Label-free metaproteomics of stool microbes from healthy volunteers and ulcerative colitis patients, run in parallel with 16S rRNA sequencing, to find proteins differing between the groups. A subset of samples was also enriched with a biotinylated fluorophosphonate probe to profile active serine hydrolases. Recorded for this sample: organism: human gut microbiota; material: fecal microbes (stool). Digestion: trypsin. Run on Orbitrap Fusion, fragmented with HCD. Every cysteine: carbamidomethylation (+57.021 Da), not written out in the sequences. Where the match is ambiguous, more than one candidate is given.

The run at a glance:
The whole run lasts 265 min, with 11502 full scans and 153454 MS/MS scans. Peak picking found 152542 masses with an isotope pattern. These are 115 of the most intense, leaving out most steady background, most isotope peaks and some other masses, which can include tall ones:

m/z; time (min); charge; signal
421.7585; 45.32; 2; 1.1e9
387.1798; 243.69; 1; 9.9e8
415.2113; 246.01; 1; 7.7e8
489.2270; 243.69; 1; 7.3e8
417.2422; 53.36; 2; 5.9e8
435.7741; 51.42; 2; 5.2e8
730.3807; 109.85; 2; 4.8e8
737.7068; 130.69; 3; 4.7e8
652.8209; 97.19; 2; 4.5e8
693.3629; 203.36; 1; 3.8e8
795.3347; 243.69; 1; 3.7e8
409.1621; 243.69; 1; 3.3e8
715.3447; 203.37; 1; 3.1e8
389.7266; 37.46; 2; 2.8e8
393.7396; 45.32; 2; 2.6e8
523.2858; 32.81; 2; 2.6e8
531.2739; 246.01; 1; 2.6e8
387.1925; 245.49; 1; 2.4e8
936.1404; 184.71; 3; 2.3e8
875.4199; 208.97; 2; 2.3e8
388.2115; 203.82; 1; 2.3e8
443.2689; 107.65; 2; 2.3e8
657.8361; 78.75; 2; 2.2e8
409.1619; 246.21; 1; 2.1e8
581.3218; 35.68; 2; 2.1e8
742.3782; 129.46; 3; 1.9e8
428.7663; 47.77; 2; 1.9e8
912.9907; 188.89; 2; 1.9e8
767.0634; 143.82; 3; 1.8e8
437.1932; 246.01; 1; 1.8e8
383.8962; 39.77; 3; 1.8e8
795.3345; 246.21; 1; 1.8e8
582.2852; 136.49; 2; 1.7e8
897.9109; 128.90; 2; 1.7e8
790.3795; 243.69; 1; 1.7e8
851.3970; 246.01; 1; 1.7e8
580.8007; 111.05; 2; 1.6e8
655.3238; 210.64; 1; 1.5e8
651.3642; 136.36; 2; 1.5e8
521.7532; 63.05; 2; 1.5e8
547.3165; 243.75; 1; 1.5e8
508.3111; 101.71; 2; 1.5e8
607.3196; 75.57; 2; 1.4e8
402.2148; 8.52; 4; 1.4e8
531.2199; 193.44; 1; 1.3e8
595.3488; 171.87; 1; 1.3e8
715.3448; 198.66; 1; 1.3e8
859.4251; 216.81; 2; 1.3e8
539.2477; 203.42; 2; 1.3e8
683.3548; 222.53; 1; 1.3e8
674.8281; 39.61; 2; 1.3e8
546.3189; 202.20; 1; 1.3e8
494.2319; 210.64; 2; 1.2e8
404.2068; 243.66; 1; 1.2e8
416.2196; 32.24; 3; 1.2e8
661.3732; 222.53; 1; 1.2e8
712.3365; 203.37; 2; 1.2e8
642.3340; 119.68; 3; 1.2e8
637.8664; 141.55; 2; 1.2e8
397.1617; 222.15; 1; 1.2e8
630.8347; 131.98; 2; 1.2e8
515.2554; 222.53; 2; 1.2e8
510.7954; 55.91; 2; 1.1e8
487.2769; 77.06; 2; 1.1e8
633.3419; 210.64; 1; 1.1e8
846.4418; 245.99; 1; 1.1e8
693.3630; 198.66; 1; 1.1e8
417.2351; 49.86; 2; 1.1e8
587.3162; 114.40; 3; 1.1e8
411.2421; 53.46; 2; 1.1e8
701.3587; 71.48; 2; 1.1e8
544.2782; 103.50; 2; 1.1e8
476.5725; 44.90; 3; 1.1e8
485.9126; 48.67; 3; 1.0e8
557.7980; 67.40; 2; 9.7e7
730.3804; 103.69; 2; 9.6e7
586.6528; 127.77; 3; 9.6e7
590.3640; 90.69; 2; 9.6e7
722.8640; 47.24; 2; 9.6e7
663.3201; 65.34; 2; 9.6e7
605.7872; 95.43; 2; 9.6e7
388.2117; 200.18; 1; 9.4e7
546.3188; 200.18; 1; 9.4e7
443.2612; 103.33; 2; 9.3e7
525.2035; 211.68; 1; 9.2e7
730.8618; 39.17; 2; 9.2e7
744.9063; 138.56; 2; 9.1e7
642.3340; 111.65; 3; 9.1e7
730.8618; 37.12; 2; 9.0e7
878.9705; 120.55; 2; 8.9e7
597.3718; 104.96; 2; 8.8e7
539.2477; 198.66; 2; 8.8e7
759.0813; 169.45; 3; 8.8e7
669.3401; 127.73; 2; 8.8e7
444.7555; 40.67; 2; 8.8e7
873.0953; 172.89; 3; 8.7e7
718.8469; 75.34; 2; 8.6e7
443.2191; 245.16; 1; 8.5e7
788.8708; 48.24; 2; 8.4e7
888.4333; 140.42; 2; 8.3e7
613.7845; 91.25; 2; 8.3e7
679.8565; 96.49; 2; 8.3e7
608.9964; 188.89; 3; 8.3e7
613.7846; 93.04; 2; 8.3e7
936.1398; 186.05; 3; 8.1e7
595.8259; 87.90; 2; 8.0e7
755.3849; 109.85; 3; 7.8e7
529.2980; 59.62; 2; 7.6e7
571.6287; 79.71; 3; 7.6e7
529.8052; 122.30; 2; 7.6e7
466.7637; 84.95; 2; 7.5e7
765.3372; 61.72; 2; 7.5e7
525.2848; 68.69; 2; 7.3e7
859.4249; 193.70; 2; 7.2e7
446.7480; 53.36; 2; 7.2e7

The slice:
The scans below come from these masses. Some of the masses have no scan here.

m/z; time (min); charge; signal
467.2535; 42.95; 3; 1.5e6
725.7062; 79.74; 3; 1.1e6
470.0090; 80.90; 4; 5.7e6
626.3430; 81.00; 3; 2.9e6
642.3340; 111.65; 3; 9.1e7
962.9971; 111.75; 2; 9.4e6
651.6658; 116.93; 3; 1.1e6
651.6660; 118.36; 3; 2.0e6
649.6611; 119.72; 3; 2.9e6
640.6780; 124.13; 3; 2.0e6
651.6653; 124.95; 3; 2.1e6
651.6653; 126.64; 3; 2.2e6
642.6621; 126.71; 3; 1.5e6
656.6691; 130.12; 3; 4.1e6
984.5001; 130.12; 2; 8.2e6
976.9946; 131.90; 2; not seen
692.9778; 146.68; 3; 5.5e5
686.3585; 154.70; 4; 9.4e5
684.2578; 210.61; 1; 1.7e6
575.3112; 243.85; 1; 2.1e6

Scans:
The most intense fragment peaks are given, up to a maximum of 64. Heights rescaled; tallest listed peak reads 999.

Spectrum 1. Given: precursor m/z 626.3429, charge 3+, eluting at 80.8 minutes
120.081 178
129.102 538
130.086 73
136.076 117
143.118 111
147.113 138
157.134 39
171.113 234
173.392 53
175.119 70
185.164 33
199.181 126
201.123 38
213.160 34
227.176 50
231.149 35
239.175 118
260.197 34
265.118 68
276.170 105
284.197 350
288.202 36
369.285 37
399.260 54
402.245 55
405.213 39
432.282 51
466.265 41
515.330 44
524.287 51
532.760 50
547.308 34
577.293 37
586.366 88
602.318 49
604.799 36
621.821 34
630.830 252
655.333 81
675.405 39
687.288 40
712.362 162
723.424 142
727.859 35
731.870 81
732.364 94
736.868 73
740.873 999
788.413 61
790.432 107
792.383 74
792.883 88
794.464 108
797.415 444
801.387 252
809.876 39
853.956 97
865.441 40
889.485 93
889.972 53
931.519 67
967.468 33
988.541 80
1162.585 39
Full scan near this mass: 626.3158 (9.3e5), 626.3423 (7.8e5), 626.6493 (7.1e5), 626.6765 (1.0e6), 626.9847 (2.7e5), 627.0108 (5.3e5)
Suggested sequence: VAILGYGSQGHAHALNLR (moderate); alternatively VAIIGYGSQGHAHALNLR (very weak)
These differ only by I and L, which have the same mass.
Peak labels, assuming the first: 740.873 -> y14++ | 797.415 -> y15++ | 284.197 -> b3 | 630.830 -> y12++ | 171.113 -> b2 | 712.362 -> y13++ | 723.424 -> y6 | 199.181 -> IL-CO internal | 136.076 -> immonium Y | 143.118 -> a2 | 794.464 -> y7 | 853.956 -> y16++ | 732.364 -> y14-NH3++ | 586.366 -> y5 | 731.870 -> y14-H2O++ | 988.541 -> y9 | 175.119 -> y1 | 931.519 -> y8 | 788.413 -> y15-H2O++ | 402.245 -> y3 | 227.176 -> IL internal | 602.318 -> y11++ | 515.330 -> y4 | 466.265 -> y8++ | 288.202 -> y2 | 621.821 -> y12-H2O++

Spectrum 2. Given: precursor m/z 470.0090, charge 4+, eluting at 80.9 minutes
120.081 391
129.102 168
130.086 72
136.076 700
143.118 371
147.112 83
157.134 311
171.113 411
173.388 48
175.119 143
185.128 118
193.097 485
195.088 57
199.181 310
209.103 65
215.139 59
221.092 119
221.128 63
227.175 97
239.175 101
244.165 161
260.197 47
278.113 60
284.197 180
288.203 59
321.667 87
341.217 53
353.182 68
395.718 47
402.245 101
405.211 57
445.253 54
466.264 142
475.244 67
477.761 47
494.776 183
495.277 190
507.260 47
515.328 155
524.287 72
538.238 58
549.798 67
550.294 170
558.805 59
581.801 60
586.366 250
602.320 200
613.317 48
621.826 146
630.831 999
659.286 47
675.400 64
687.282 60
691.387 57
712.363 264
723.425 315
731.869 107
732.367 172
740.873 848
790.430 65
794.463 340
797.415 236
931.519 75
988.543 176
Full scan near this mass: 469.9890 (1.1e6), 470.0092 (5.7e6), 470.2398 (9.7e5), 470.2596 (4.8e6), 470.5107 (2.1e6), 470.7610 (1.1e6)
Suggested sequence: VAILGYGSQGHAHALNLR (moderate); alternatively VAIIGYGSQGHAHALNLR (very weak)
These differ only by I and L, which have the same mass.
Peak labels, assuming the first: 630.831 -> y12++ | 740.873 -> y14++ | 136.076 -> immonium Y | 193.097 -> GY-CO internal | 171.113 -> b2 | 143.118 -> a2 | 794.463 -> y7 | 723.425 -> y6 | 157.134 -> AI-CO internal | 199.181 -> IL-CO internal | 712.363 -> y13++ | 586.366 -> y5 | 797.415 -> y15++ | 602.320 -> y11++ | 495.277 -> y9++ isotope | 494.776 -> y9++ | 284.197 -> b3 | 988.543 -> y9 | 732.367 -> y14-H2O++ isotope | 550.294 -> y10-NH3++ | 515.328 -> y4 | 621.826 -> y12-H2O++ | 175.119 -> y1 | 466.264 -> y8++ | 221.092 -> GY internal | 185.128 -> AI internal | 731.869 -> y14-H2O++ | 402.245 -> y3 | 227.175 -> IL internal | 931.519 -> y8 | 475.244 -> y13+++ | 209.103 -> HA internal | 278.113 -> GYG internal | 288.203 -> y2 | 558.805 -> y10++ | 195.088 -> GH internal | 341.217 -> LNL internal

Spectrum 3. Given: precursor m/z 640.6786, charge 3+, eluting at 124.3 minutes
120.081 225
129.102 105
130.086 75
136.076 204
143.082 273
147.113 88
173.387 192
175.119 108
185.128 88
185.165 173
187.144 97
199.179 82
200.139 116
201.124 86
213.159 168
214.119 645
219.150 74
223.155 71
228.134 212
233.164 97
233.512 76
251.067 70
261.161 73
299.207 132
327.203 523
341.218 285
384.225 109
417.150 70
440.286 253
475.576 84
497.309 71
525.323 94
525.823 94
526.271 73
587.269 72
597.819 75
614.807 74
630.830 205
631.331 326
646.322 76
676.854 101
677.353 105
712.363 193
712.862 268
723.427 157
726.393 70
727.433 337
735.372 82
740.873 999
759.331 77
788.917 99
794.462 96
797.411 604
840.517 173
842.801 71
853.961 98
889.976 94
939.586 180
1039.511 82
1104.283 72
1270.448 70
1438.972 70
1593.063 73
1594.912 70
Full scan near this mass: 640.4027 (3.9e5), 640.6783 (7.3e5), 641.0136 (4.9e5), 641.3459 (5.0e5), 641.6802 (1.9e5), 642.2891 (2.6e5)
Suggested sequence: (+43.01)-VAIIGYGSQGHAHALNLR (weak); alternatively (+43.01)-VAILGYGSQGHAHALNLR (weak)
These differ only by I and L, which have the same mass.
Peak labels, assuming the first: 740.873 -> y14++ | 214.119 -> b2 | 797.411 -> y15++ | 327.203 -> b3 | 341.218 -> LNL internal | 143.082 -> b1 | 712.862 -> y13++ isotope | 440.286 -> b4 | 228.134 -> LN internal | 630.830 -> y12++ | 136.076 -> immonium Y | 712.363 -> y13++ | 723.427 -> y6 | 299.207 -> a3 | 200.139 -> LN-CO internal | 175.119 -> y1 | 853.961 -> y16++ | 794.462 -> y7 | 185.128 -> AI internal | 497.309 -> b5

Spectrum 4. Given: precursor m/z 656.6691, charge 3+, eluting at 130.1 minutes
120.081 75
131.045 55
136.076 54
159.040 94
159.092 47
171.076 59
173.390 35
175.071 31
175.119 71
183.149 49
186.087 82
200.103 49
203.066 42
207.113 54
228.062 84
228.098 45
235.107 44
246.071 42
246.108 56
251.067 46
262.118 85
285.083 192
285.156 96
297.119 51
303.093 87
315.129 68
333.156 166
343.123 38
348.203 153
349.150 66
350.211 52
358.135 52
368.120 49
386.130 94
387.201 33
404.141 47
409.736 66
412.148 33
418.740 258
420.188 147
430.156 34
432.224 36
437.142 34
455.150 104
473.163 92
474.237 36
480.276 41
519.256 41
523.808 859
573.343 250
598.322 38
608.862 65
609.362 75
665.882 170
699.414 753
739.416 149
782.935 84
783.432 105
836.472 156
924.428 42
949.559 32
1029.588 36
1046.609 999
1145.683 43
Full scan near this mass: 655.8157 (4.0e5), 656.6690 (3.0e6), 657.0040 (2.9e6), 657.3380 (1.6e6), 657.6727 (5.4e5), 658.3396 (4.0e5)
Suggested sequence: (+43.01)-DSGTSFNAVPLHPNTVLR (strong)
Peak labels: 1046.609 -> y9 | 523.808 -> y9++ | 699.414 -> y6 | 418.740 -> y7++ | 573.343 -> y10++ | 285.083 -> b3-H2O | 665.882 -> y12++ | 333.156 -> FNA internal | 836.472 -> y7 | 348.203 -> PLH internal | 739.416 -> y13++ | 420.188 -> SFNA internal | 783.432 -> y14++ isotope | 285.156 -> NAV internal | 159.040 -> b1 | 386.130 -> b4-H2O | 473.163 -> b5-H2O | 303.093 -> b3 | 262.118 -> FN internal | 228.062 -> b2-H2O | 782.935 -> y14++ | 186.087 -> NA internal | 120.081 -> immonium F | 609.362 -> y11++ isotope | 175.119 -> y1 | 409.736 -> y7-H2O++ | 349.150 -> SFN internal | 608.862 -> y11++ | 246.108 -> SGT internal | 131.045 -> a1 | 207.113 -> SF-CO internal | 350.211 -> y6++ | 404.141 -> b4 | 228.098 -> SGT-H2O internal | 235.107 -> SF internal | 1145.683 -> y10 | 246.071 -> b2 | 1029.588 -> y9-NH3 | 432.224 -> FNAV internal | 949.559 -> y8

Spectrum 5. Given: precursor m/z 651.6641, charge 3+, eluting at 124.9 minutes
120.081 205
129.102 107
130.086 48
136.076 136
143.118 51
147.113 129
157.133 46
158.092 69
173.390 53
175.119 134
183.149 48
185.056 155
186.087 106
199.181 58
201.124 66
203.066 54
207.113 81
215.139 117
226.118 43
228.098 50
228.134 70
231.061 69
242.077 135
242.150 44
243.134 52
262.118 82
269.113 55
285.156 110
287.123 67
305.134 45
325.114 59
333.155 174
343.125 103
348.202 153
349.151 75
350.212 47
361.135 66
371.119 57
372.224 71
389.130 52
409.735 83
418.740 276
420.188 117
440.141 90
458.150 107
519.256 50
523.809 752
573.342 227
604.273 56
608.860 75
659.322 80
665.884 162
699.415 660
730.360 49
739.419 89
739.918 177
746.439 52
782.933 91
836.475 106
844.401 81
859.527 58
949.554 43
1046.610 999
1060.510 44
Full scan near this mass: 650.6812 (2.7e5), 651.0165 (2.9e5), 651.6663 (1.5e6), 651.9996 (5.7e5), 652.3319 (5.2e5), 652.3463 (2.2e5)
Compared with scan 4, this peptide measures about 15.02 Da lighter. The peaks in common include scan 4's y8, y9, y9++, y10++, y11++, y12++, y13++ and y14++. Moved by the same mass: that scan's b4 to 389.130.
Suggested sequence: DSGT(+27.99)SFNAVPLHPNTVLR (moderate); alternatively DSGTS(+27.99)FNAVPLHPNTVLR (very weak)
Too few site-determining ions to place the modification firmly.
Peak labels, assuming the first: 1046.610 -> y9 | 523.809 -> y9++ | 699.415 -> y6 | 418.740 -> y7++ | 573.342 -> y10++ | 120.081 -> immonium F | 333.155 -> FNA internal | 665.884 -> y12++ | 185.056 -> b2-H2O | 348.202 -> PLH internal | 242.077 -> b3-H2O | 175.119 -> y1 | 420.188 -> SFNA internal | 285.156 -> NAV internal | 458.150 -> b5-H2O | 186.087 -> NA internal | 836.475 -> y7 | 782.933 -> y14++ | 739.419 -> y13++ | 409.735 -> y7-H2O++ | 262.118 -> FN internal | 608.860 -> y11++ | 349.151 -> SFN internal | 158.092 -> y1-NH3 | 201.124 -> TV internal | 361.135 -> a4 | 371.119 -> b4-H2O | 203.066 -> b2 | 389.130 -> b4 | 350.212 -> y6++ | 949.554 -> y8

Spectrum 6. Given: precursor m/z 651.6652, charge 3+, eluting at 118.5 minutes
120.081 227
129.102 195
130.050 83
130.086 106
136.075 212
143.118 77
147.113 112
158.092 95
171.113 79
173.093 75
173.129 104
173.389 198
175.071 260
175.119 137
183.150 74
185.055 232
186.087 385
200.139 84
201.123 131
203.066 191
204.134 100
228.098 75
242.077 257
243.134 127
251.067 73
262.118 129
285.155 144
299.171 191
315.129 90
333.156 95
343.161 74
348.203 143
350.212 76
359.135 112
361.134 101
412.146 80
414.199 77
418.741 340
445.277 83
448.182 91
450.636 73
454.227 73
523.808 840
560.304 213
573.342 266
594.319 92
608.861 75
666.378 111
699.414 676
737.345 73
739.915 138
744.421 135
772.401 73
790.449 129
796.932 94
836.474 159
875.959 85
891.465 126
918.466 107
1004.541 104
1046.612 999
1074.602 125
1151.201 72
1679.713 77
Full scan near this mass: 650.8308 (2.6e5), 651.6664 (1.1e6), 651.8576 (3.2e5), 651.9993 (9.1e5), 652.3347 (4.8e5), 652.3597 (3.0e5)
Suggested sequence: DSGTS(+27.99)FNAVPLHPNTVLR (weak)
Peak labels: 1046.612 -> y9 | 523.808 -> y9++ | 699.414 -> y6 | 186.087 -> NA internal | 418.741 -> y7++ | 573.342 -> y10++ | 175.071 -> a2 | 242.077 -> b3-H2O | 185.055 -> b2-H2O | 120.081 -> immonium F | 203.066 -> b2 | 836.474 -> y7 | 285.155 -> NAV internal | 348.203 -> PLH internal | 175.119 -> y1 | 201.123 -> TV internal | 262.118 -> FN internal | 173.129 -> TV-CO internal | 361.134 -> b4 | 333.156 -> FNA internal | 158.092 -> y1-NH3 | 796.932 -> y14++ | 448.182 -> S(+27.99)FNA internal | 875.959 -> y16++ | 171.113 -> AV internal | 143.118 -> AV-CO internal | 350.212 -> y6++ | 608.861 -> y11++

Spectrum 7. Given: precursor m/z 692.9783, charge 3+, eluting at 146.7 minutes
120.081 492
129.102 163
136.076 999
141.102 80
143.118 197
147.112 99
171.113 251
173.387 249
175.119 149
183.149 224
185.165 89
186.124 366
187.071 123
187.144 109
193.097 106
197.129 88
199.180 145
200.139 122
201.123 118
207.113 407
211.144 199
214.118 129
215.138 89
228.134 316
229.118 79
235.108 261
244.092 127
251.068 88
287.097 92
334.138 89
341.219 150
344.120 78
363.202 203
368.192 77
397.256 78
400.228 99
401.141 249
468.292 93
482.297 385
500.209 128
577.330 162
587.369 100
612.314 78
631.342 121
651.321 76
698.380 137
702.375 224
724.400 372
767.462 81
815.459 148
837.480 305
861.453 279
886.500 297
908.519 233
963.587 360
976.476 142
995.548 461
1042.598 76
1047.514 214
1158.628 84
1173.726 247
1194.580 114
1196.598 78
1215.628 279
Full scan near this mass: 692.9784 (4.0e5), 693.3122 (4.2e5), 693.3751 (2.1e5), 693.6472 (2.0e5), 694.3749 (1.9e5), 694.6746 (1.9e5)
Suggested sequence: YAADEDAFFADYTEAHLK (very strong)
Peak labels: 136.076 -> immonium Y | 120.081 -> immonium F | 207.113 -> a2 | 861.453 -> y7 | 235.108 -> b2 | 1047.514 -> y9 | 129.102 -> y1-H2O | 976.476 -> y8 | 698.380 -> y6 | 1194.580 -> y10 | 147.112 -> y1 | 468.292 -> y4 | 334.138 -> DAF internal | 397.256 -> y3

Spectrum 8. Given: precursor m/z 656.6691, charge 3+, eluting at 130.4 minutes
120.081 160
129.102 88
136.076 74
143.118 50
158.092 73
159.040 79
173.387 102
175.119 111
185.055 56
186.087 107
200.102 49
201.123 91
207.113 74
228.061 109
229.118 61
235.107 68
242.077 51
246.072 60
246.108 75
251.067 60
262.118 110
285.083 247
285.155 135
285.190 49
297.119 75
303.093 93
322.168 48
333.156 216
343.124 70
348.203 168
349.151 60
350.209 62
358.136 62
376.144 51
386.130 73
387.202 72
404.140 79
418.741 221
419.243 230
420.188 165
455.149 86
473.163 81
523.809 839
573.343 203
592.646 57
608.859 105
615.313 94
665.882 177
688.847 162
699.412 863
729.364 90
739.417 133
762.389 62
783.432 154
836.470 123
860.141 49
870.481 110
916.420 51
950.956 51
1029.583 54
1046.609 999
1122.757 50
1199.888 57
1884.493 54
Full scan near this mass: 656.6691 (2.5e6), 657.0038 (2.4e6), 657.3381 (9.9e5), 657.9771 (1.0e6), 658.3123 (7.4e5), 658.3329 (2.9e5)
The same precursor as scan 4 and at about the same time. Shared peaks include that scan's y7, y7++, y9, y9++, y10++, y11++, y12++ and y13++.
Suggested sequence: (+43.01)-DSGTSFNAVPLHPNTVLR (strong)
Peak labels: 1046.609 -> y9 | 699.412 -> y6 | 523.809 -> y9++ | 285.083 -> b3-H2O | 419.243 -> y7++ isotope | 418.741 -> y7++ | 333.156 -> FNA internal | 573.343 -> y10++ | 665.882 -> y12++ | 348.203 -> PLH internal | 420.188 -> SFNA internal | 120.081 -> immonium F | 285.155 -> NAV internal | 739.417 -> y13++ | 836.470 -> y7 | 175.119 -> y1 | 262.118 -> FN internal | 228.061 -> b2-H2O | 186.087 -> NA internal | 608.859 -> y11++ | 303.093 -> b3 | 201.123 -> TV internal | 473.163 -> b5-H2O | 159.040 -> b1 | 404.140 -> b4 | 246.108 -> SGT internal | 207.113 -> SF-CO internal | 386.130 -> b4-H2O | 158.092 -> y1-NH3 | 235.107 -> SF internal | 350.209 -> y6++ | 349.151 -> SFN internal | 246.072 -> b2 | 1029.583 -> y9-NH3 | 376.144 -> a4

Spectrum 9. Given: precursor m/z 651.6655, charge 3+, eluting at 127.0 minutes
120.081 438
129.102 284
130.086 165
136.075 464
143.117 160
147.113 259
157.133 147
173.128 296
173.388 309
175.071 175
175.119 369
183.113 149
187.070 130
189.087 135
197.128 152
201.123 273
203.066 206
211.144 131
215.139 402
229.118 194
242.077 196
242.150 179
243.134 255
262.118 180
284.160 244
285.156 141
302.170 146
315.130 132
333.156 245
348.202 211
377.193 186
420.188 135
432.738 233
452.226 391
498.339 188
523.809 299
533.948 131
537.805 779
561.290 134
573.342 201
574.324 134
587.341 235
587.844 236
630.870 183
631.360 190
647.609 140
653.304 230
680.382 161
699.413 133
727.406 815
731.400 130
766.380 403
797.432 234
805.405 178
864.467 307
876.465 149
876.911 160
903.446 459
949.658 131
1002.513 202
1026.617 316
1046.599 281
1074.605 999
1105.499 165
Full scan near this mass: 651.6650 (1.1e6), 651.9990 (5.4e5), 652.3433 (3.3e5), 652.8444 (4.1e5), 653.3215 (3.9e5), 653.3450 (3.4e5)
Suggested sequence: DSGTSFNAVPLHPNT(+27.99)VLR (very weak)
Peak labels: 1074.605 -> y9 | 727.406 -> y6 | 537.805 -> y9++ | 120.081 -> immonium F | 175.119 -> y1 | 864.467 -> y7 | 333.156 -> FNA internal | 587.844 -> y10++ isotope | 587.341 -> y10++ | 432.738 -> y7++ | 348.202 -> PLH internal | 203.066 -> b2 | 242.077 -> b3-H2O | 175.071 -> a2 | 285.156 -> NAV internal | 420.188 -> SFNA internal

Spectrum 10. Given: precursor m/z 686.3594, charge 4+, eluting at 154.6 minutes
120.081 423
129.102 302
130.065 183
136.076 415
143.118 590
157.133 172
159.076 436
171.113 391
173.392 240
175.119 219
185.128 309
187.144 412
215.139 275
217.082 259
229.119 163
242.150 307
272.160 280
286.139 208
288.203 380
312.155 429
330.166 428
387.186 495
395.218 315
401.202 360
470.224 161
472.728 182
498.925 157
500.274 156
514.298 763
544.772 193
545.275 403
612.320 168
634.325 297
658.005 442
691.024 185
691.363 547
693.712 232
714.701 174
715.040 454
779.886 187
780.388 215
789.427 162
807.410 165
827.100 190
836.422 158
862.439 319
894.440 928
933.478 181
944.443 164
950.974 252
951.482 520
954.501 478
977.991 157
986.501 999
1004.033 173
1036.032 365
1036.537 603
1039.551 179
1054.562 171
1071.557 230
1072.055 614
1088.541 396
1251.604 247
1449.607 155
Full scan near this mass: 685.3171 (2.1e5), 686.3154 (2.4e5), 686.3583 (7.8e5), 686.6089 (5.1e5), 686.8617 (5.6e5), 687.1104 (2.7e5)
Suggested sequence: TGIDTLAVAIGTAHGIYPSDM(+15.99)KPELR (very strong)
Peak labels: 986.501 -> y18++ | 894.440 -> y16++ | 514.298 -> y4 | 1036.537 -> y19++ isotope | 143.118 -> GI-CO internal | 951.482 -> y17++ isotope | 387.186 -> b4 | 954.501 -> y18-CH4SO++ | 658.005 -> y18+++ | 159.076 -> b2 | 312.155 -> IDT-H2O internal | 330.166 -> IDT internal | 136.076 -> immonium Y | 187.144 -> TL-CO internal | 1088.541 -> y9 | 171.113 -> GI internal | 288.203 -> y2 | 1036.032 -> y19++ | 401.202 -> DTLA internal | 862.439 -> y16-CH4SO++ | 395.218 -> y6++ | 185.128 -> LA internal | 242.150 -> AVA internal | 634.325 -> y17+++ | 272.160 -> b3 | 215.139 -> TL internal | 217.082 -> DT internal | 950.974 -> y17++ | 1251.604 -> y10 | 1071.557 -> y20++ | 175.119 -> y1 | 780.388 -> y13++ isotope | 286.139 -> GID internal | 544.772 -> y9++ | 779.886 -> y13++ | 691.024 -> y19+++ | 1039.551 -> y20-CH4SO++ | 714.701 -> y20+++ | 1004.033 -> y19-CH4SO++ | 157.133 -> LA-CO internal | 229.119 -> ID internal | 789.427 -> y6 | 470.224 -> b5-H2O | 977.991 -> y18-NH3++

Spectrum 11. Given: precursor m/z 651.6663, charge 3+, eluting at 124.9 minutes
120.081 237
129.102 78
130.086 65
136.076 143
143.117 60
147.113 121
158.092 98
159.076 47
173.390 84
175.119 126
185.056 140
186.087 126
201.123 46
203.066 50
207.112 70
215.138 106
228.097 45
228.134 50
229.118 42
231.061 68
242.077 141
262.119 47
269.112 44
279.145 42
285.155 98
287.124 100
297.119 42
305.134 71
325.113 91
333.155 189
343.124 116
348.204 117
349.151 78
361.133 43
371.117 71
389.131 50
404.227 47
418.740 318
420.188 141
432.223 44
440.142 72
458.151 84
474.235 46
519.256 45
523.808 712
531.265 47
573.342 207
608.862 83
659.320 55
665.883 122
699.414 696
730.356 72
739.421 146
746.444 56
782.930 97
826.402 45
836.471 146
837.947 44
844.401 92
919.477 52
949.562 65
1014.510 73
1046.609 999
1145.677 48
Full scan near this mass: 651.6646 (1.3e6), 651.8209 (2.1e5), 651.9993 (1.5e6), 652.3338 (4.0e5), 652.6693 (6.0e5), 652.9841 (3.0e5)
Relative to scan 4, this peptide measures about 15.01 Da lighter. The peaks in common include that scan's y9, y9++, y10, y10++, y11++, y12++, y13++ and y14++. Moved by the same mass: that scan's b4 to 389.131.
Suggested sequence: DSGT(+27.99)SFNAVPLHPNTVLR (moderate); alternatively DSGTS(+27.99)FNAVPLHPNTVLR (very weak)
Too few site-determining ions to place the modification firmly.
Peak labels, assuming the first: 1046.609 -> y9 | 523.808 -> y9++ | 699.414 -> y6 | 418.740 -> y7++ | 120.081 -> immonium F | 573.342 -> y10++ | 333.155 -> FNA internal | 739.421 -> y13++ | 836.471 -> y7 | 420.188 -> SFNA internal | 242.077 -> b3-H2O | 185.056 -> b2-H2O | 186.087 -> NA internal | 175.119 -> y1 | 665.883 -> y12++ | 348.204 -> PLH internal | 158.092 -> y1-NH3 | 285.155 -> NAV internal | 782.930 -> y14++ | 458.151 -> b5-H2O | 608.862 -> y11++ | 349.151 -> SFN internal | 371.117 -> b4-H2O | 949.562 -> y8 | 919.477 -> y17++ | 203.066 -> b2 | 389.131 -> b4 | 1145.677 -> y10 | 262.119 -> FN internal | 201.123 -> TV internal | 432.223 -> FNAV internal | 361.133 -> a4

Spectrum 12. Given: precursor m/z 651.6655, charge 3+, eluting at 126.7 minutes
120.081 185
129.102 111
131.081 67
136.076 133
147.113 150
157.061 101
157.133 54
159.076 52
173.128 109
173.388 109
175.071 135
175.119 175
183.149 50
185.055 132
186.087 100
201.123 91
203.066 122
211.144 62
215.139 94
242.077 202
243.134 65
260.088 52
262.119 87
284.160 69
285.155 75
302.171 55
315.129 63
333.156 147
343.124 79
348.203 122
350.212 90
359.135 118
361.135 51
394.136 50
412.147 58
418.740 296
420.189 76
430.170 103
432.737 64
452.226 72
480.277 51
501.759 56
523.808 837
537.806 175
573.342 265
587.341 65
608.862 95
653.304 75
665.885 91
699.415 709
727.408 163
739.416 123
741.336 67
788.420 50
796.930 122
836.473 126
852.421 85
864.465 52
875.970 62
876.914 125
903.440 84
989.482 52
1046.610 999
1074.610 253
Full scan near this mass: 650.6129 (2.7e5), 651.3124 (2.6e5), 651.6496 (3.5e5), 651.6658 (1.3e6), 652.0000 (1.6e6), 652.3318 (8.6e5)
Against scan 4, the neutral mass is about 15.01 Da lighter. The peaks in common include that scan's y7, y7++, y9, y9++, y10++, y11++, y12++ and y13++.
Suggested sequence: DSGTS(+27.99)FNAVPLHPNTVLR (strong)
Peak labels: 1046.610 -> y9 | 523.808 -> y9++ | 699.415 -> y6 | 418.740 -> y7++ | 573.342 -> y10++ | 242.077 -> b3-H2O | 120.081 -> immonium F | 175.119 -> y1 | 333.156 -> FNA internal | 175.071 -> a2 | 185.055 -> b2-H2O | 836.473 -> y7 | 739.416 -> y13++ | 796.930 -> y14++ | 348.203 -> PLH internal | 203.066 -> b2 | 173.128 -> TV-CO internal | 186.087 -> NA internal | 608.862 -> y11++ | 201.123 -> TV internal | 665.885 -> y12++ | 350.212 -> y6++ | 262.119 -> FN internal | 343.124 -> b4-H2O | 285.155 -> NAV internal | 131.081 -> GT-CO internal | 875.970 -> y16++ | 211.144 -> PL internal | 159.076 -> GT internal | 260.088 -> b3 | 361.135 -> b4 | 183.149 -> PL-CO internal | 788.420 -> y14-NH3++

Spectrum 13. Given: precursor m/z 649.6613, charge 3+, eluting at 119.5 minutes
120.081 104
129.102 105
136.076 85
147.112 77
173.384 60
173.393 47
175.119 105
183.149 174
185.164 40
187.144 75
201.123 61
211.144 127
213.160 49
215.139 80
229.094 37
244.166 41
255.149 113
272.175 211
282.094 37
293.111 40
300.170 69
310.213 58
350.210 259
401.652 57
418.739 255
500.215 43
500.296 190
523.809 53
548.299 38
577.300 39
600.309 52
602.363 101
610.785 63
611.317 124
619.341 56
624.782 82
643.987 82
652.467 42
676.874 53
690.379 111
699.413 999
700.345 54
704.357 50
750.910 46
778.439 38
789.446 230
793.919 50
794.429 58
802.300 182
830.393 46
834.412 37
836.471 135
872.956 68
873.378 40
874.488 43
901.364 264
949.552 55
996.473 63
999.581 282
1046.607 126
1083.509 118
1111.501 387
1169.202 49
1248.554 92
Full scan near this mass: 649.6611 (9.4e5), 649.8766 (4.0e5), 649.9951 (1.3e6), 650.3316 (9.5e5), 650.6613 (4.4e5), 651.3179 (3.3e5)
Suggested sequence: none found

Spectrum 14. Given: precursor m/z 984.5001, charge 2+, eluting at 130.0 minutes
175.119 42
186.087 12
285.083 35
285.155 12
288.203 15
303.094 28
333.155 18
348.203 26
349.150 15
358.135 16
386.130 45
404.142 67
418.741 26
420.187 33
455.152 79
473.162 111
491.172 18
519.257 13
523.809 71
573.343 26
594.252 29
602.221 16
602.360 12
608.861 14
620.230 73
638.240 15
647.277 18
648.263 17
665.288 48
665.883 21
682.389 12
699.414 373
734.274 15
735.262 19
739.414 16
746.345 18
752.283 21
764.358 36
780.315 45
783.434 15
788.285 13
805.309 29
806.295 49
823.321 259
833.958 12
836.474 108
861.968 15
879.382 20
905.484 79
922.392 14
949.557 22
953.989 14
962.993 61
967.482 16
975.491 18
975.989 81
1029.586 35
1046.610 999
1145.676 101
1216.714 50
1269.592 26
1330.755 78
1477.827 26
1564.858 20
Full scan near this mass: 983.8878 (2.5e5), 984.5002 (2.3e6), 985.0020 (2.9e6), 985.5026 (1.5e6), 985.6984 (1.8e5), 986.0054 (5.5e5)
Same neutral mass as scan 4, in a different charge state and at about the same time. The peaks in common include scan 4's y8, y9, y9++, y10, y10++, y11++, y12++ and y13++.
Suggested sequence: (+43.01)-DSGTSFNAVPLHPNTVLR (moderate)
Peak labels: 1046.610 -> y9 | 699.414 -> y6 | 823.321 -> b8 | 473.162 -> b5-H2O | 836.474 -> y7 | 1145.676 -> y10 | 975.989 -> p-NH3++ | 905.484 -> y17++ | 1330.755 -> y12 | 620.230 -> b6-H2O | 523.809 -> y9++ | 404.142 -> b4 | 1216.714 -> y11 | 806.295 -> b8-NH3 | 386.130 -> b4-H2O | 175.119 -> y1 | 1029.586 -> y9-NH3 | 285.083 -> b3-H2O | 420.187 -> SFNA internal | 805.309 -> b8-H2O | 303.094 -> b3 | 573.343 -> y10++ | 348.203 -> PLH internal | 1477.827 -> y13 | 1269.592 -> b12 | 949.557 -> y8 | 665.883 -> y12++ | 752.283 -> b7 | 1564.858 -> y14 | 735.262 -> b7-NH3 | 491.172 -> b5 | 975.491 -> p-H2O++ | 333.155 -> FNA internal | 739.414 -> y13++ | 734.274 -> b7-H2O | 349.150 -> SFN internal | 288.203 -> y2 | 638.240 -> b6 | 861.968 -> y16++ | 608.861 -> y11++ | 922.392 -> b9 | 186.087 -> NA internal | 285.155 -> NAV internal | 682.389 -> y6-NH3 | 602.360 -> y5

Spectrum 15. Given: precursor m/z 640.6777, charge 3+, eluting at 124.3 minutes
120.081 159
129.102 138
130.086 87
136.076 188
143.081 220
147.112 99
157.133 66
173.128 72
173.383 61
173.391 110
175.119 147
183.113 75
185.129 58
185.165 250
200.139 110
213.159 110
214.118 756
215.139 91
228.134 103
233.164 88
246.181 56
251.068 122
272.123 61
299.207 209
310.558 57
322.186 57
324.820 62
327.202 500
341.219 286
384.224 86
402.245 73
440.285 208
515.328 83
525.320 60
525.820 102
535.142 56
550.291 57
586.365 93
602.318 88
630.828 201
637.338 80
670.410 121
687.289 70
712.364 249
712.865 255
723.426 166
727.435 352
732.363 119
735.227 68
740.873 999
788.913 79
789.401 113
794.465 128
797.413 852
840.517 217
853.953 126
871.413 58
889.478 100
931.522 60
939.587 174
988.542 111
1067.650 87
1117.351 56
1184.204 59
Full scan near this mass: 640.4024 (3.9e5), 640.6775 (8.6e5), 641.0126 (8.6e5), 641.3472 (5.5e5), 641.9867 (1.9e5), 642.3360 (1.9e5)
Suggested sequence: (+43.01)-VAIIGYGSQGHAHALNLR (weak); alternatively (+43.01)-VAILGYGSQGHAHALNLR (weak)
These differ only by I and L, which have the same mass.
Peak labels, assuming the first: 740.873 -> y14++ | 797.413 -> y15++ | 214.118 -> b2 | 327.202 -> b3 | 341.219 -> LNL internal | 712.865 -> y13++ isotope | 712.364 -> y13++ | 143.081 -> b1 | 299.207 -> a3 | 440.285 -> b4 | 630.828 -> y12++ | 136.076 -> immonium Y | 723.426 -> y6 | 175.119 -> y1 | 794.465 -> y7 | 853.953 -> y16++ | 732.363 -> y14-NH3++ | 988.542 -> y9 | 200.139 -> LN-CO internal | 228.134 -> LN internal | 889.478 -> y17++ | 586.365 -> y5 | 602.318 -> y11++ | 515.328 -> y4 | 402.245 -> y3 | 157.133 -> AI-CO internal | 931.522 -> y8 | 185.129 -> AI internal | 322.186 -> HAL internal | 550.291 -> y10-NH3++

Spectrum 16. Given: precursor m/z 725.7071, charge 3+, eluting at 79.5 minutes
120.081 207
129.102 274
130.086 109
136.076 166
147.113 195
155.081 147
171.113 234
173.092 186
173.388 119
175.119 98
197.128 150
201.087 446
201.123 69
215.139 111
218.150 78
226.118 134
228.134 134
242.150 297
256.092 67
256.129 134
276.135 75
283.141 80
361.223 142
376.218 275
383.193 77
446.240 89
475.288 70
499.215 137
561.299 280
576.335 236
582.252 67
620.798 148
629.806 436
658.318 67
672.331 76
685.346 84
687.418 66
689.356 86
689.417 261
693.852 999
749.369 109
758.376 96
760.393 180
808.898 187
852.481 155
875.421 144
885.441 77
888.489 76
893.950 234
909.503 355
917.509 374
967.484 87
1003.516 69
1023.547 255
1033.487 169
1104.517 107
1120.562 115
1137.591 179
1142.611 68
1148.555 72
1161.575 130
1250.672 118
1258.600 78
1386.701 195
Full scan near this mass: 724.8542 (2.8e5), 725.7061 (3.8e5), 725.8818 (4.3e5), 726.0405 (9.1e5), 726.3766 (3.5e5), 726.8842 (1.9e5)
Suggested sequence: KLGAFGLTEPGAGTDAQGQQTK (very strong)
Peak labels: 629.806 -> y13++ | 917.509 -> b9 | 242.150 -> LGA internal | 561.299 -> y5 | 376.218 -> y3 | 129.102 -> y1-H2O | 120.081 -> immonium F | 147.113 -> y1 | 760.393 -> y7 | 1033.487 -> y10 | 620.798 -> y13-H2O++ | 875.421 -> y8 | 499.215 -> PGAGTD internal | 226.118 -> PGA internal | 130.086 -> y1-NH3 | 1104.517 -> y11 | 689.356 -> y6 | 283.141 -> PGAG internal | 1258.600 -> y13 | 672.331 -> y6-NH3 | 276.135 -> GAF internal | 1142.611 -> b12 | 687.418 -> b7

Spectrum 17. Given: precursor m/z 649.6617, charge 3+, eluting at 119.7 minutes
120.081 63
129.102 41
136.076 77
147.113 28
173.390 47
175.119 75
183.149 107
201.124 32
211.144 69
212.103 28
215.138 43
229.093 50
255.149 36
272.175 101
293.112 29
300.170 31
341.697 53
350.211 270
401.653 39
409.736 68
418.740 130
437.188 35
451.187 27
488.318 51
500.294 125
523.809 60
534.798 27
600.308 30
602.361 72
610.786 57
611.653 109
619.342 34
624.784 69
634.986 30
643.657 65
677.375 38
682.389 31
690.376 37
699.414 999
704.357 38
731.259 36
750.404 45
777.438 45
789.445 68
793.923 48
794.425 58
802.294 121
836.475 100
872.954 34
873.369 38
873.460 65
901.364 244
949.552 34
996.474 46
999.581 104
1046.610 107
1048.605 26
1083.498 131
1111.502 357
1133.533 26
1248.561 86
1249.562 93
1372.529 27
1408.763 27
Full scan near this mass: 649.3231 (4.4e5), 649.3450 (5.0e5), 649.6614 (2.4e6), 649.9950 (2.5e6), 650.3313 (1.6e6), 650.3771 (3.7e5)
Suggested sequence: unknown

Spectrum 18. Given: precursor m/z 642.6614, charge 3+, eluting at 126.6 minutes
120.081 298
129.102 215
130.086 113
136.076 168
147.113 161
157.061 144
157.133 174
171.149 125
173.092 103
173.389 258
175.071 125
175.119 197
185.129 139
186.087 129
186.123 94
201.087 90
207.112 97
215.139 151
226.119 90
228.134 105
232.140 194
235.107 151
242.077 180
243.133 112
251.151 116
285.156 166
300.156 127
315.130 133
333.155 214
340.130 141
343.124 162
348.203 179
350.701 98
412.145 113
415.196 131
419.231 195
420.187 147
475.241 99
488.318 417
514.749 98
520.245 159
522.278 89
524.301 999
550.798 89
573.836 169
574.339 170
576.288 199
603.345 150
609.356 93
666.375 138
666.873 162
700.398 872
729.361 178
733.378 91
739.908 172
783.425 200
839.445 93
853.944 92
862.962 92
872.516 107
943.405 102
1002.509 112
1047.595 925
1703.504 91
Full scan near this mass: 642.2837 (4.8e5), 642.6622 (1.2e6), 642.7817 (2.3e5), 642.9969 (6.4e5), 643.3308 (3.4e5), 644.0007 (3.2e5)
Suggested sequence: DSGTSFNAVPLHPN(+0.98)TVLR (very strong)
Peak labels: 524.301 -> y9++ | 1047.595 -> y9 | 700.398 -> y6 | 488.318 -> y4 | 120.081 -> immonium F | 333.155 -> FNA internal | 783.425 -> y14++ | 175.119 -> y1 | 419.231 -> y7++ | 242.077 -> b3-H2O | 348.203 -> PLH internal | 739.908 -> y13++ | 574.339 -> y10++ isotope | 573.836 -> y10++ | 285.156 -> NAV internal | 666.873 -> y12++ isotope | 343.124 -> b4-H2O | 235.107 -> SF internal | 603.345 -> y5 | 420.187 -> SFNA internal | 666.375 -> y12++ | 186.087 -> NA internal | 175.071 -> a2 | 251.151 -> LH internal | 350.701 -> y6++ | 207.112 -> SF-CO internal | 609.356 -> y11++ | 853.944 -> y16-NH3++

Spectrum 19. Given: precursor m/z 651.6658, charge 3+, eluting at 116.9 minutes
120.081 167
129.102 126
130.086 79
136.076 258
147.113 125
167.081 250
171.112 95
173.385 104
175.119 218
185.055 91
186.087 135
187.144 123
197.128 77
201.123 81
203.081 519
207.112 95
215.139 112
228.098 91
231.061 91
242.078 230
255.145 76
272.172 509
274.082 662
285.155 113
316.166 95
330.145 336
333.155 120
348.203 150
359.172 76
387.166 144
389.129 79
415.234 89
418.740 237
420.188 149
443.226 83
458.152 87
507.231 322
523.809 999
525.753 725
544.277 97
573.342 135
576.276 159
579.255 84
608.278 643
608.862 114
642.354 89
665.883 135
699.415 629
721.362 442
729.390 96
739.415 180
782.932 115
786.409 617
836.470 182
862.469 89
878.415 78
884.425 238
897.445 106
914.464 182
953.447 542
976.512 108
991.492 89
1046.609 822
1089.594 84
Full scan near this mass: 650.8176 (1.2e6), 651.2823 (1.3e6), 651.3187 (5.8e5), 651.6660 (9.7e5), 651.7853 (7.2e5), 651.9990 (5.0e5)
Same precursor as scan 12, but 10 min earlier. A modification may sit on another residue here, which would move the fragments between the two sites. Shared peaks include that scan's y7, y7++, y9, y9++, y10++, y11++, y12++ and y13++.
Suggested sequence: DSGT(+27.99)SFNAVPLHPNTVLR (moderate); alternatively DS(+27.99)GTSFNAVPLHPNTVLR (very weak)
Too few site-determining ions to place the modification firmly.
Peak labels, assuming the first: 523.809 -> y9++ | 1046.609 -> y9 | 699.415 -> y6 | 418.740 -> y7++ | 242.078 -> b3-H2O | 175.119 -> y1 | 836.470 -> y7 | 739.415 -> y13++ | 120.081 -> immonium F | 348.203 -> PLH internal | 420.188 -> SFNA internal | 665.883 -> y12++ | 573.342 -> y10++ | 333.155 -> FNA internal | 782.932 -> y14++ | 608.862 -> y11++ | 285.155 -> NAV internal | 185.055 -> b2-H2O | 458.152 -> b5-H2O | 389.129 -> b4

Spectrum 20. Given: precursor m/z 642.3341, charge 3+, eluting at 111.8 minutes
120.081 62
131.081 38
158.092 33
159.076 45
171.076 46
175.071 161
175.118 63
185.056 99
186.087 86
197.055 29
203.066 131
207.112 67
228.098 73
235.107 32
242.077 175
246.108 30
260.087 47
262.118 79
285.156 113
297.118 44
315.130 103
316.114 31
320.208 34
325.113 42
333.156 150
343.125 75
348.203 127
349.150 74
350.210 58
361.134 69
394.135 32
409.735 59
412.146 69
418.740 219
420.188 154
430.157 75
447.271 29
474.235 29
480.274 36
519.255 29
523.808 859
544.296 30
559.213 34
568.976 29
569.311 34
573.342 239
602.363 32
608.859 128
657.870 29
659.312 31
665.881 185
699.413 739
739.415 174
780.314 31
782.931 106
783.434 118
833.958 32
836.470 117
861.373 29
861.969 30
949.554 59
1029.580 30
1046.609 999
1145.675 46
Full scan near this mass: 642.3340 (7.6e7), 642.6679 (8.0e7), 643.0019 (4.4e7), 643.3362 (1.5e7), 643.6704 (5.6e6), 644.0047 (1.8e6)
Against scan 18, the neutral mass is about 0.98 Da lighter. Recurring here: scan 18's y1. Moved by the same mass, divided by the ion's charge: that scan's y5 to 602.363, y6 to 699.413, y6++ to 350.210, y7++ to 418.740, y9 to 1046.609.
Suggested sequence: DSGTSFNAVPLHPNTVLR (very strong)
Peak labels: 1046.609 -> y9 | 523.808 -> y9++ | 699.413 -> y6 | 573.342 -> y10++ | 418.740 -> y7++ | 665.881 -> y12++ | 242.077 -> b3-H2O | 739.415 -> y13++ | 175.071 -> a2 | 420.188 -> SFNA internal | 333.156 -> FNA internal | 203.066 -> b2 | 608.859 -> y11++ | 348.203 -> PLH internal | 783.434 -> y14++ isotope | 836.470 -> y7 | 285.156 -> NAV internal | 782.931 -> y14++ | 185.056 -> b2-H2O | 186.087 -> NA internal | 262.118 -> FN internal | 343.125 -> b4-H2O | 430.157 -> b5-H2O | 349.150 -> SFN internal | 228.098 -> SGT-H2O internal | 361.134 -> b4 | 207.112 -> SF-CO internal | 175.118 -> y1 | 120.081 -> immonium F | 409.735 -> y7-H2O++ | 949.554 -> y8 | 350.210 -> y6++ | 260.087 -> b3 | 1145.675 -> y10 | 159.076 -> GT internal | 131.081 -> GT-CO internal | 158.092 -> y1-NH3 | 602.363 -> y5 | 235.107 -> SF internal | 780.314 -> b8 | 246.108 -> SGT internal | 1029.580 -> y9-NH3 | 861.969 -> y16++ | 447.271 -> VPLH internal | 861.373 -> b9-H2O

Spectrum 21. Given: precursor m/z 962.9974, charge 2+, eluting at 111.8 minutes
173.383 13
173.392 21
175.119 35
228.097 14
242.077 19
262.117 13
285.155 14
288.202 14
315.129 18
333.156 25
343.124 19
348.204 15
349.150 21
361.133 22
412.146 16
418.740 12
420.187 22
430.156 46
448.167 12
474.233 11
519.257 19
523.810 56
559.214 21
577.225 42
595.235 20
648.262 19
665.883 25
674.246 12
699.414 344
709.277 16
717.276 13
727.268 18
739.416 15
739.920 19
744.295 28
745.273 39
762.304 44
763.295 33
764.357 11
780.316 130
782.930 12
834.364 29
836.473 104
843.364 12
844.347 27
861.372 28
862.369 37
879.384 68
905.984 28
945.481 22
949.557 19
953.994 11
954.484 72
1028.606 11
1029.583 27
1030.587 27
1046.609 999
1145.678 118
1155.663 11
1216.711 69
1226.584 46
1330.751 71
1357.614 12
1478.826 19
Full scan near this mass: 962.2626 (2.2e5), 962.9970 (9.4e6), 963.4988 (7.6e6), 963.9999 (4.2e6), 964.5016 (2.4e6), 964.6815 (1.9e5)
The same neutral mass as scan 20, in a different charge state and at about the same time. Shared peaks include that scan's y7, y8, y9, y9++, y10, y12++, y13++ and y14++.
Suggested sequence: DSGTSFNAVPLHPNTVLR (very strong)
Peak labels: 1046.609 -> y9 | 699.414 -> y6 | 780.316 -> b8 | 1145.678 -> y10 | 836.473 -> y7 | 954.484 -> p-NH3++ | 1330.751 -> y12 | 1216.711 -> y11 | 879.384 -> b9 | 523.810 -> y9++ | 430.156 -> b5-H2O | 1226.584 -> b12 | 762.304 -> b8-H2O | 577.225 -> b6-H2O | 175.119 -> y1 | 763.295 -> b8-NH3 | 861.372 -> b9-H2O | 1030.587 -> y9-NH3 isotope | 1029.583 -> y9-NH3 | 665.883 -> y12++ | 333.156 -> FNA internal | 361.133 -> b4 | 420.187 -> SFNA internal | 349.150 -> SFN internal | 595.235 -> b6 | 343.124 -> b4-H2O | 242.077 -> b3-H2O | 739.920 -> y13++ isotope | 949.557 -> y8 | 709.277 -> b7 | 348.204 -> PLH internal | 739.416 -> y13++ | 285.155 -> NAV internal | 288.202 -> y2 | 262.117 -> FN internal | 448.167 -> b5 | 782.930 -> y14++ | 1028.606 -> y9-H2O | 953.994 -> p-H2O++

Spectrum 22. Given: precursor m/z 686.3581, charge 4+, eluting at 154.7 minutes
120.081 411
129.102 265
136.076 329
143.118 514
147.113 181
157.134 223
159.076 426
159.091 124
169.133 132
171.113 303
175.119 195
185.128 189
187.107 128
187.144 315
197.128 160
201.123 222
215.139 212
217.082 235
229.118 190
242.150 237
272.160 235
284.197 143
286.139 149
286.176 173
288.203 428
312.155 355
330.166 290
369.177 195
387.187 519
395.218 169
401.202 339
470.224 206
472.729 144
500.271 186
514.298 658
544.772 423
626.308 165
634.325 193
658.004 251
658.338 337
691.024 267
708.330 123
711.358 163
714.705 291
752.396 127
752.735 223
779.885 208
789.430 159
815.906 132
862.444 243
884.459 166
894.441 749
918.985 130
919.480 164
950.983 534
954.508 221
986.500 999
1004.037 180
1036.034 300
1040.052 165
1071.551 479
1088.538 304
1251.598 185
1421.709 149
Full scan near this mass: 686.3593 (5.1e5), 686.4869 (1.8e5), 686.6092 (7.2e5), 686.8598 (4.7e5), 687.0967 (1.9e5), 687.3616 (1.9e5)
The same precursor as scan 10 and at about the same time. Shared peaks include that scan's y17++, y17+++, y18++, y18+++, y19++, y19+++, y20++ and y20+++.
Suggested sequence: TGIDTLAVAIGTAHGIYPSDM(+15.99)KPELR (very strong)
Peak labels: 986.500 -> y18++ | 894.441 -> y16++ | 514.298 -> y4 | 950.983 -> y17++ | 387.187 -> b4 | 143.118 -> GI-CO internal | 1071.551 -> y20++ | 288.203 -> y2 | 159.076 -> b2 | 544.772 -> y9++ | 312.155 -> IDT-H2O internal | 401.202 -> DTLA internal | 658.338 -> y18+++ isotope | 136.076 -> immonium Y | 187.144 -> TL-CO internal | 1088.538 -> y9 | 171.113 -> GI internal | 1036.034 -> y19++ | 714.705 -> y20+++ | 330.166 -> IDT internal | 691.024 -> y19+++ | 658.004 -> y18+++ | 862.444 -> y16-CH4SO++ | 242.150 -> AVA internal | 217.082 -> DT internal | 272.160 -> b3 | 157.134 -> LA-CO internal | 752.735 -> y21+++ isotope | 201.123 -> ID-CO internal | 954.508 -> y18-CH4SO++ | 215.139 -> TL internal | 779.885 -> y13++ | 470.224 -> b5-H2O | 175.119 -> y1 | 369.177 -> b4-H2O | 634.325 -> y17+++ | 229.118 -> ID internal | 185.128 -> LA internal | 1251.598 -> y10 | 1004.037 -> y19-CH4SO++ | 286.176 -> TLA internal | 395.218 -> y6++ | 626.308 -> y10++ | 919.480 -> y17-CH4SO++ isotope | 711.358 -> y12++ | 197.128 -> TL-H2O internal | 789.430 -> y6 | 286.139 -> GID internal | 1421.709 -> y12 | 284.197 -> LAV internal | 918.985 -> y17-CH4SO++ | 752.396 -> y21+++

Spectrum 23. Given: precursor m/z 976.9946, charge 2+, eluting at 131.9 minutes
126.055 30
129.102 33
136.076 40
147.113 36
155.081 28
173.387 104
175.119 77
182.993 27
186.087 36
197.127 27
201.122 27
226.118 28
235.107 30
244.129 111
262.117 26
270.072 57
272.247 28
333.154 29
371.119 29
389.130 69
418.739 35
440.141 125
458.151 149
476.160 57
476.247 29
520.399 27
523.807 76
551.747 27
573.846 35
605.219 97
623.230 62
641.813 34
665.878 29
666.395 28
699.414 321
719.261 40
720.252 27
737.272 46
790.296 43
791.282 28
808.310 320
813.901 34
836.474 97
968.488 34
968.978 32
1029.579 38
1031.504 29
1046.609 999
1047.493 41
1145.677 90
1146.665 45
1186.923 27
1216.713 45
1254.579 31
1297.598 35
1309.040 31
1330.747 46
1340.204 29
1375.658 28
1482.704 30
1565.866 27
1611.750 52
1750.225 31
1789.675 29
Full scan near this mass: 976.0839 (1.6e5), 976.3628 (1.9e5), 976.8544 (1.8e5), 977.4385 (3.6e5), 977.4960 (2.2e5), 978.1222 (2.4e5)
The same neutral mass as scan 12, in a different charge state, but 5 min later. A modification may sit on another residue here, which would move the fragments between the two sites. Shared peaks include that scan's y1, y6, y7, y9, y9++ and y12++.
Suggested sequence: DS(+27.99)GTSFNAVPLHPNTVLR (moderate); alternatively (+27.99)-DSGTSFNAVPLHPNTVLR (very weak)
Too few site-determining ions to place the modification firmly.
Peak labels, assuming the first: 1046.609 -> y9 | 699.414 -> y6 | 808.310 -> b8 | 458.151 -> b5-H2O | 836.474 -> y7 | 605.219 -> b6-H2O | 1145.677 -> y10 | 175.119 -> y1 | 523.807 -> y9++ | 389.130 -> b4 | 623.230 -> b6 | 476.160 -> b5 | 270.072 -> b3-H2O | 1330.747 -> y12 | 737.272 -> b7 | 1216.713 -> y11 | 790.296 -> b8-H2O | 719.261 -> b7-H2O | 1029.579 -> y9-NH3 | 186.087 -> NA internal | 968.488 -> p-NH3++ | 1254.579 -> b12 | 235.107 -> SF internal | 333.154 -> FNA internal | 665.878 -> y12++ | 371.119 -> b4-H2O | 791.282 -> b8-NH3 | 201.122 -> TV internal | 197.127 -> VP internal | 720.252 -> b7-NH3 | 262.117 -> FN internal

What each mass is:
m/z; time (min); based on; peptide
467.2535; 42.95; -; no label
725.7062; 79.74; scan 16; KLGAFGLTEPGAGTDAQGQQTK
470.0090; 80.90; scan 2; VAILGYGSQGHAHALNLR (I or L uncertain)
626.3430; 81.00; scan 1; VAILGYGSQGHAHALNLR (I or L uncertain)
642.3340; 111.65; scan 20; DSGTSFNAVPLHPNTVLR
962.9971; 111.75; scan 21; DSGTSFNAVPLHPNTVLR
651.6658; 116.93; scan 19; DSGT(+27.99)SFNAVPLHPNTVLR (site uncertain)
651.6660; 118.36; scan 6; DSGTS(+27.99)FNAVPLHPNTVLR (only a guess)
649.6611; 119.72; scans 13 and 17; no label
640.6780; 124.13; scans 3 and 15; (+43.01)-VAIIGYGSQGHAHALNLR (I or L uncertain)
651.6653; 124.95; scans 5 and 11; DSGT(+27.99)SFNAVPLHPNTVLR (site uncertain)
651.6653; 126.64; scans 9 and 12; DSGTS(+27.99)FNAVPLHPNTVLR
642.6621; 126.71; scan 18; DSGTSFNAVPLHPN(+0.98)TVLR
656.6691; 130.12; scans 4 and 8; (+43.01)-DSGTSFNAVPLHPNTVLR
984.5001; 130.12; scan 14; (+43.01)-DSGTSFNAVPLHPNTVLR (uncertain)
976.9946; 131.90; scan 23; DS(+27.99)GTSFNAVPLHPNTVLR (site uncertain)
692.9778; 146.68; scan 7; YAADEDAFFADYTEAHLK
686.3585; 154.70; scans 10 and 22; TGIDTLAVAIGTAHGIYPSDM(+15.99)KPELR
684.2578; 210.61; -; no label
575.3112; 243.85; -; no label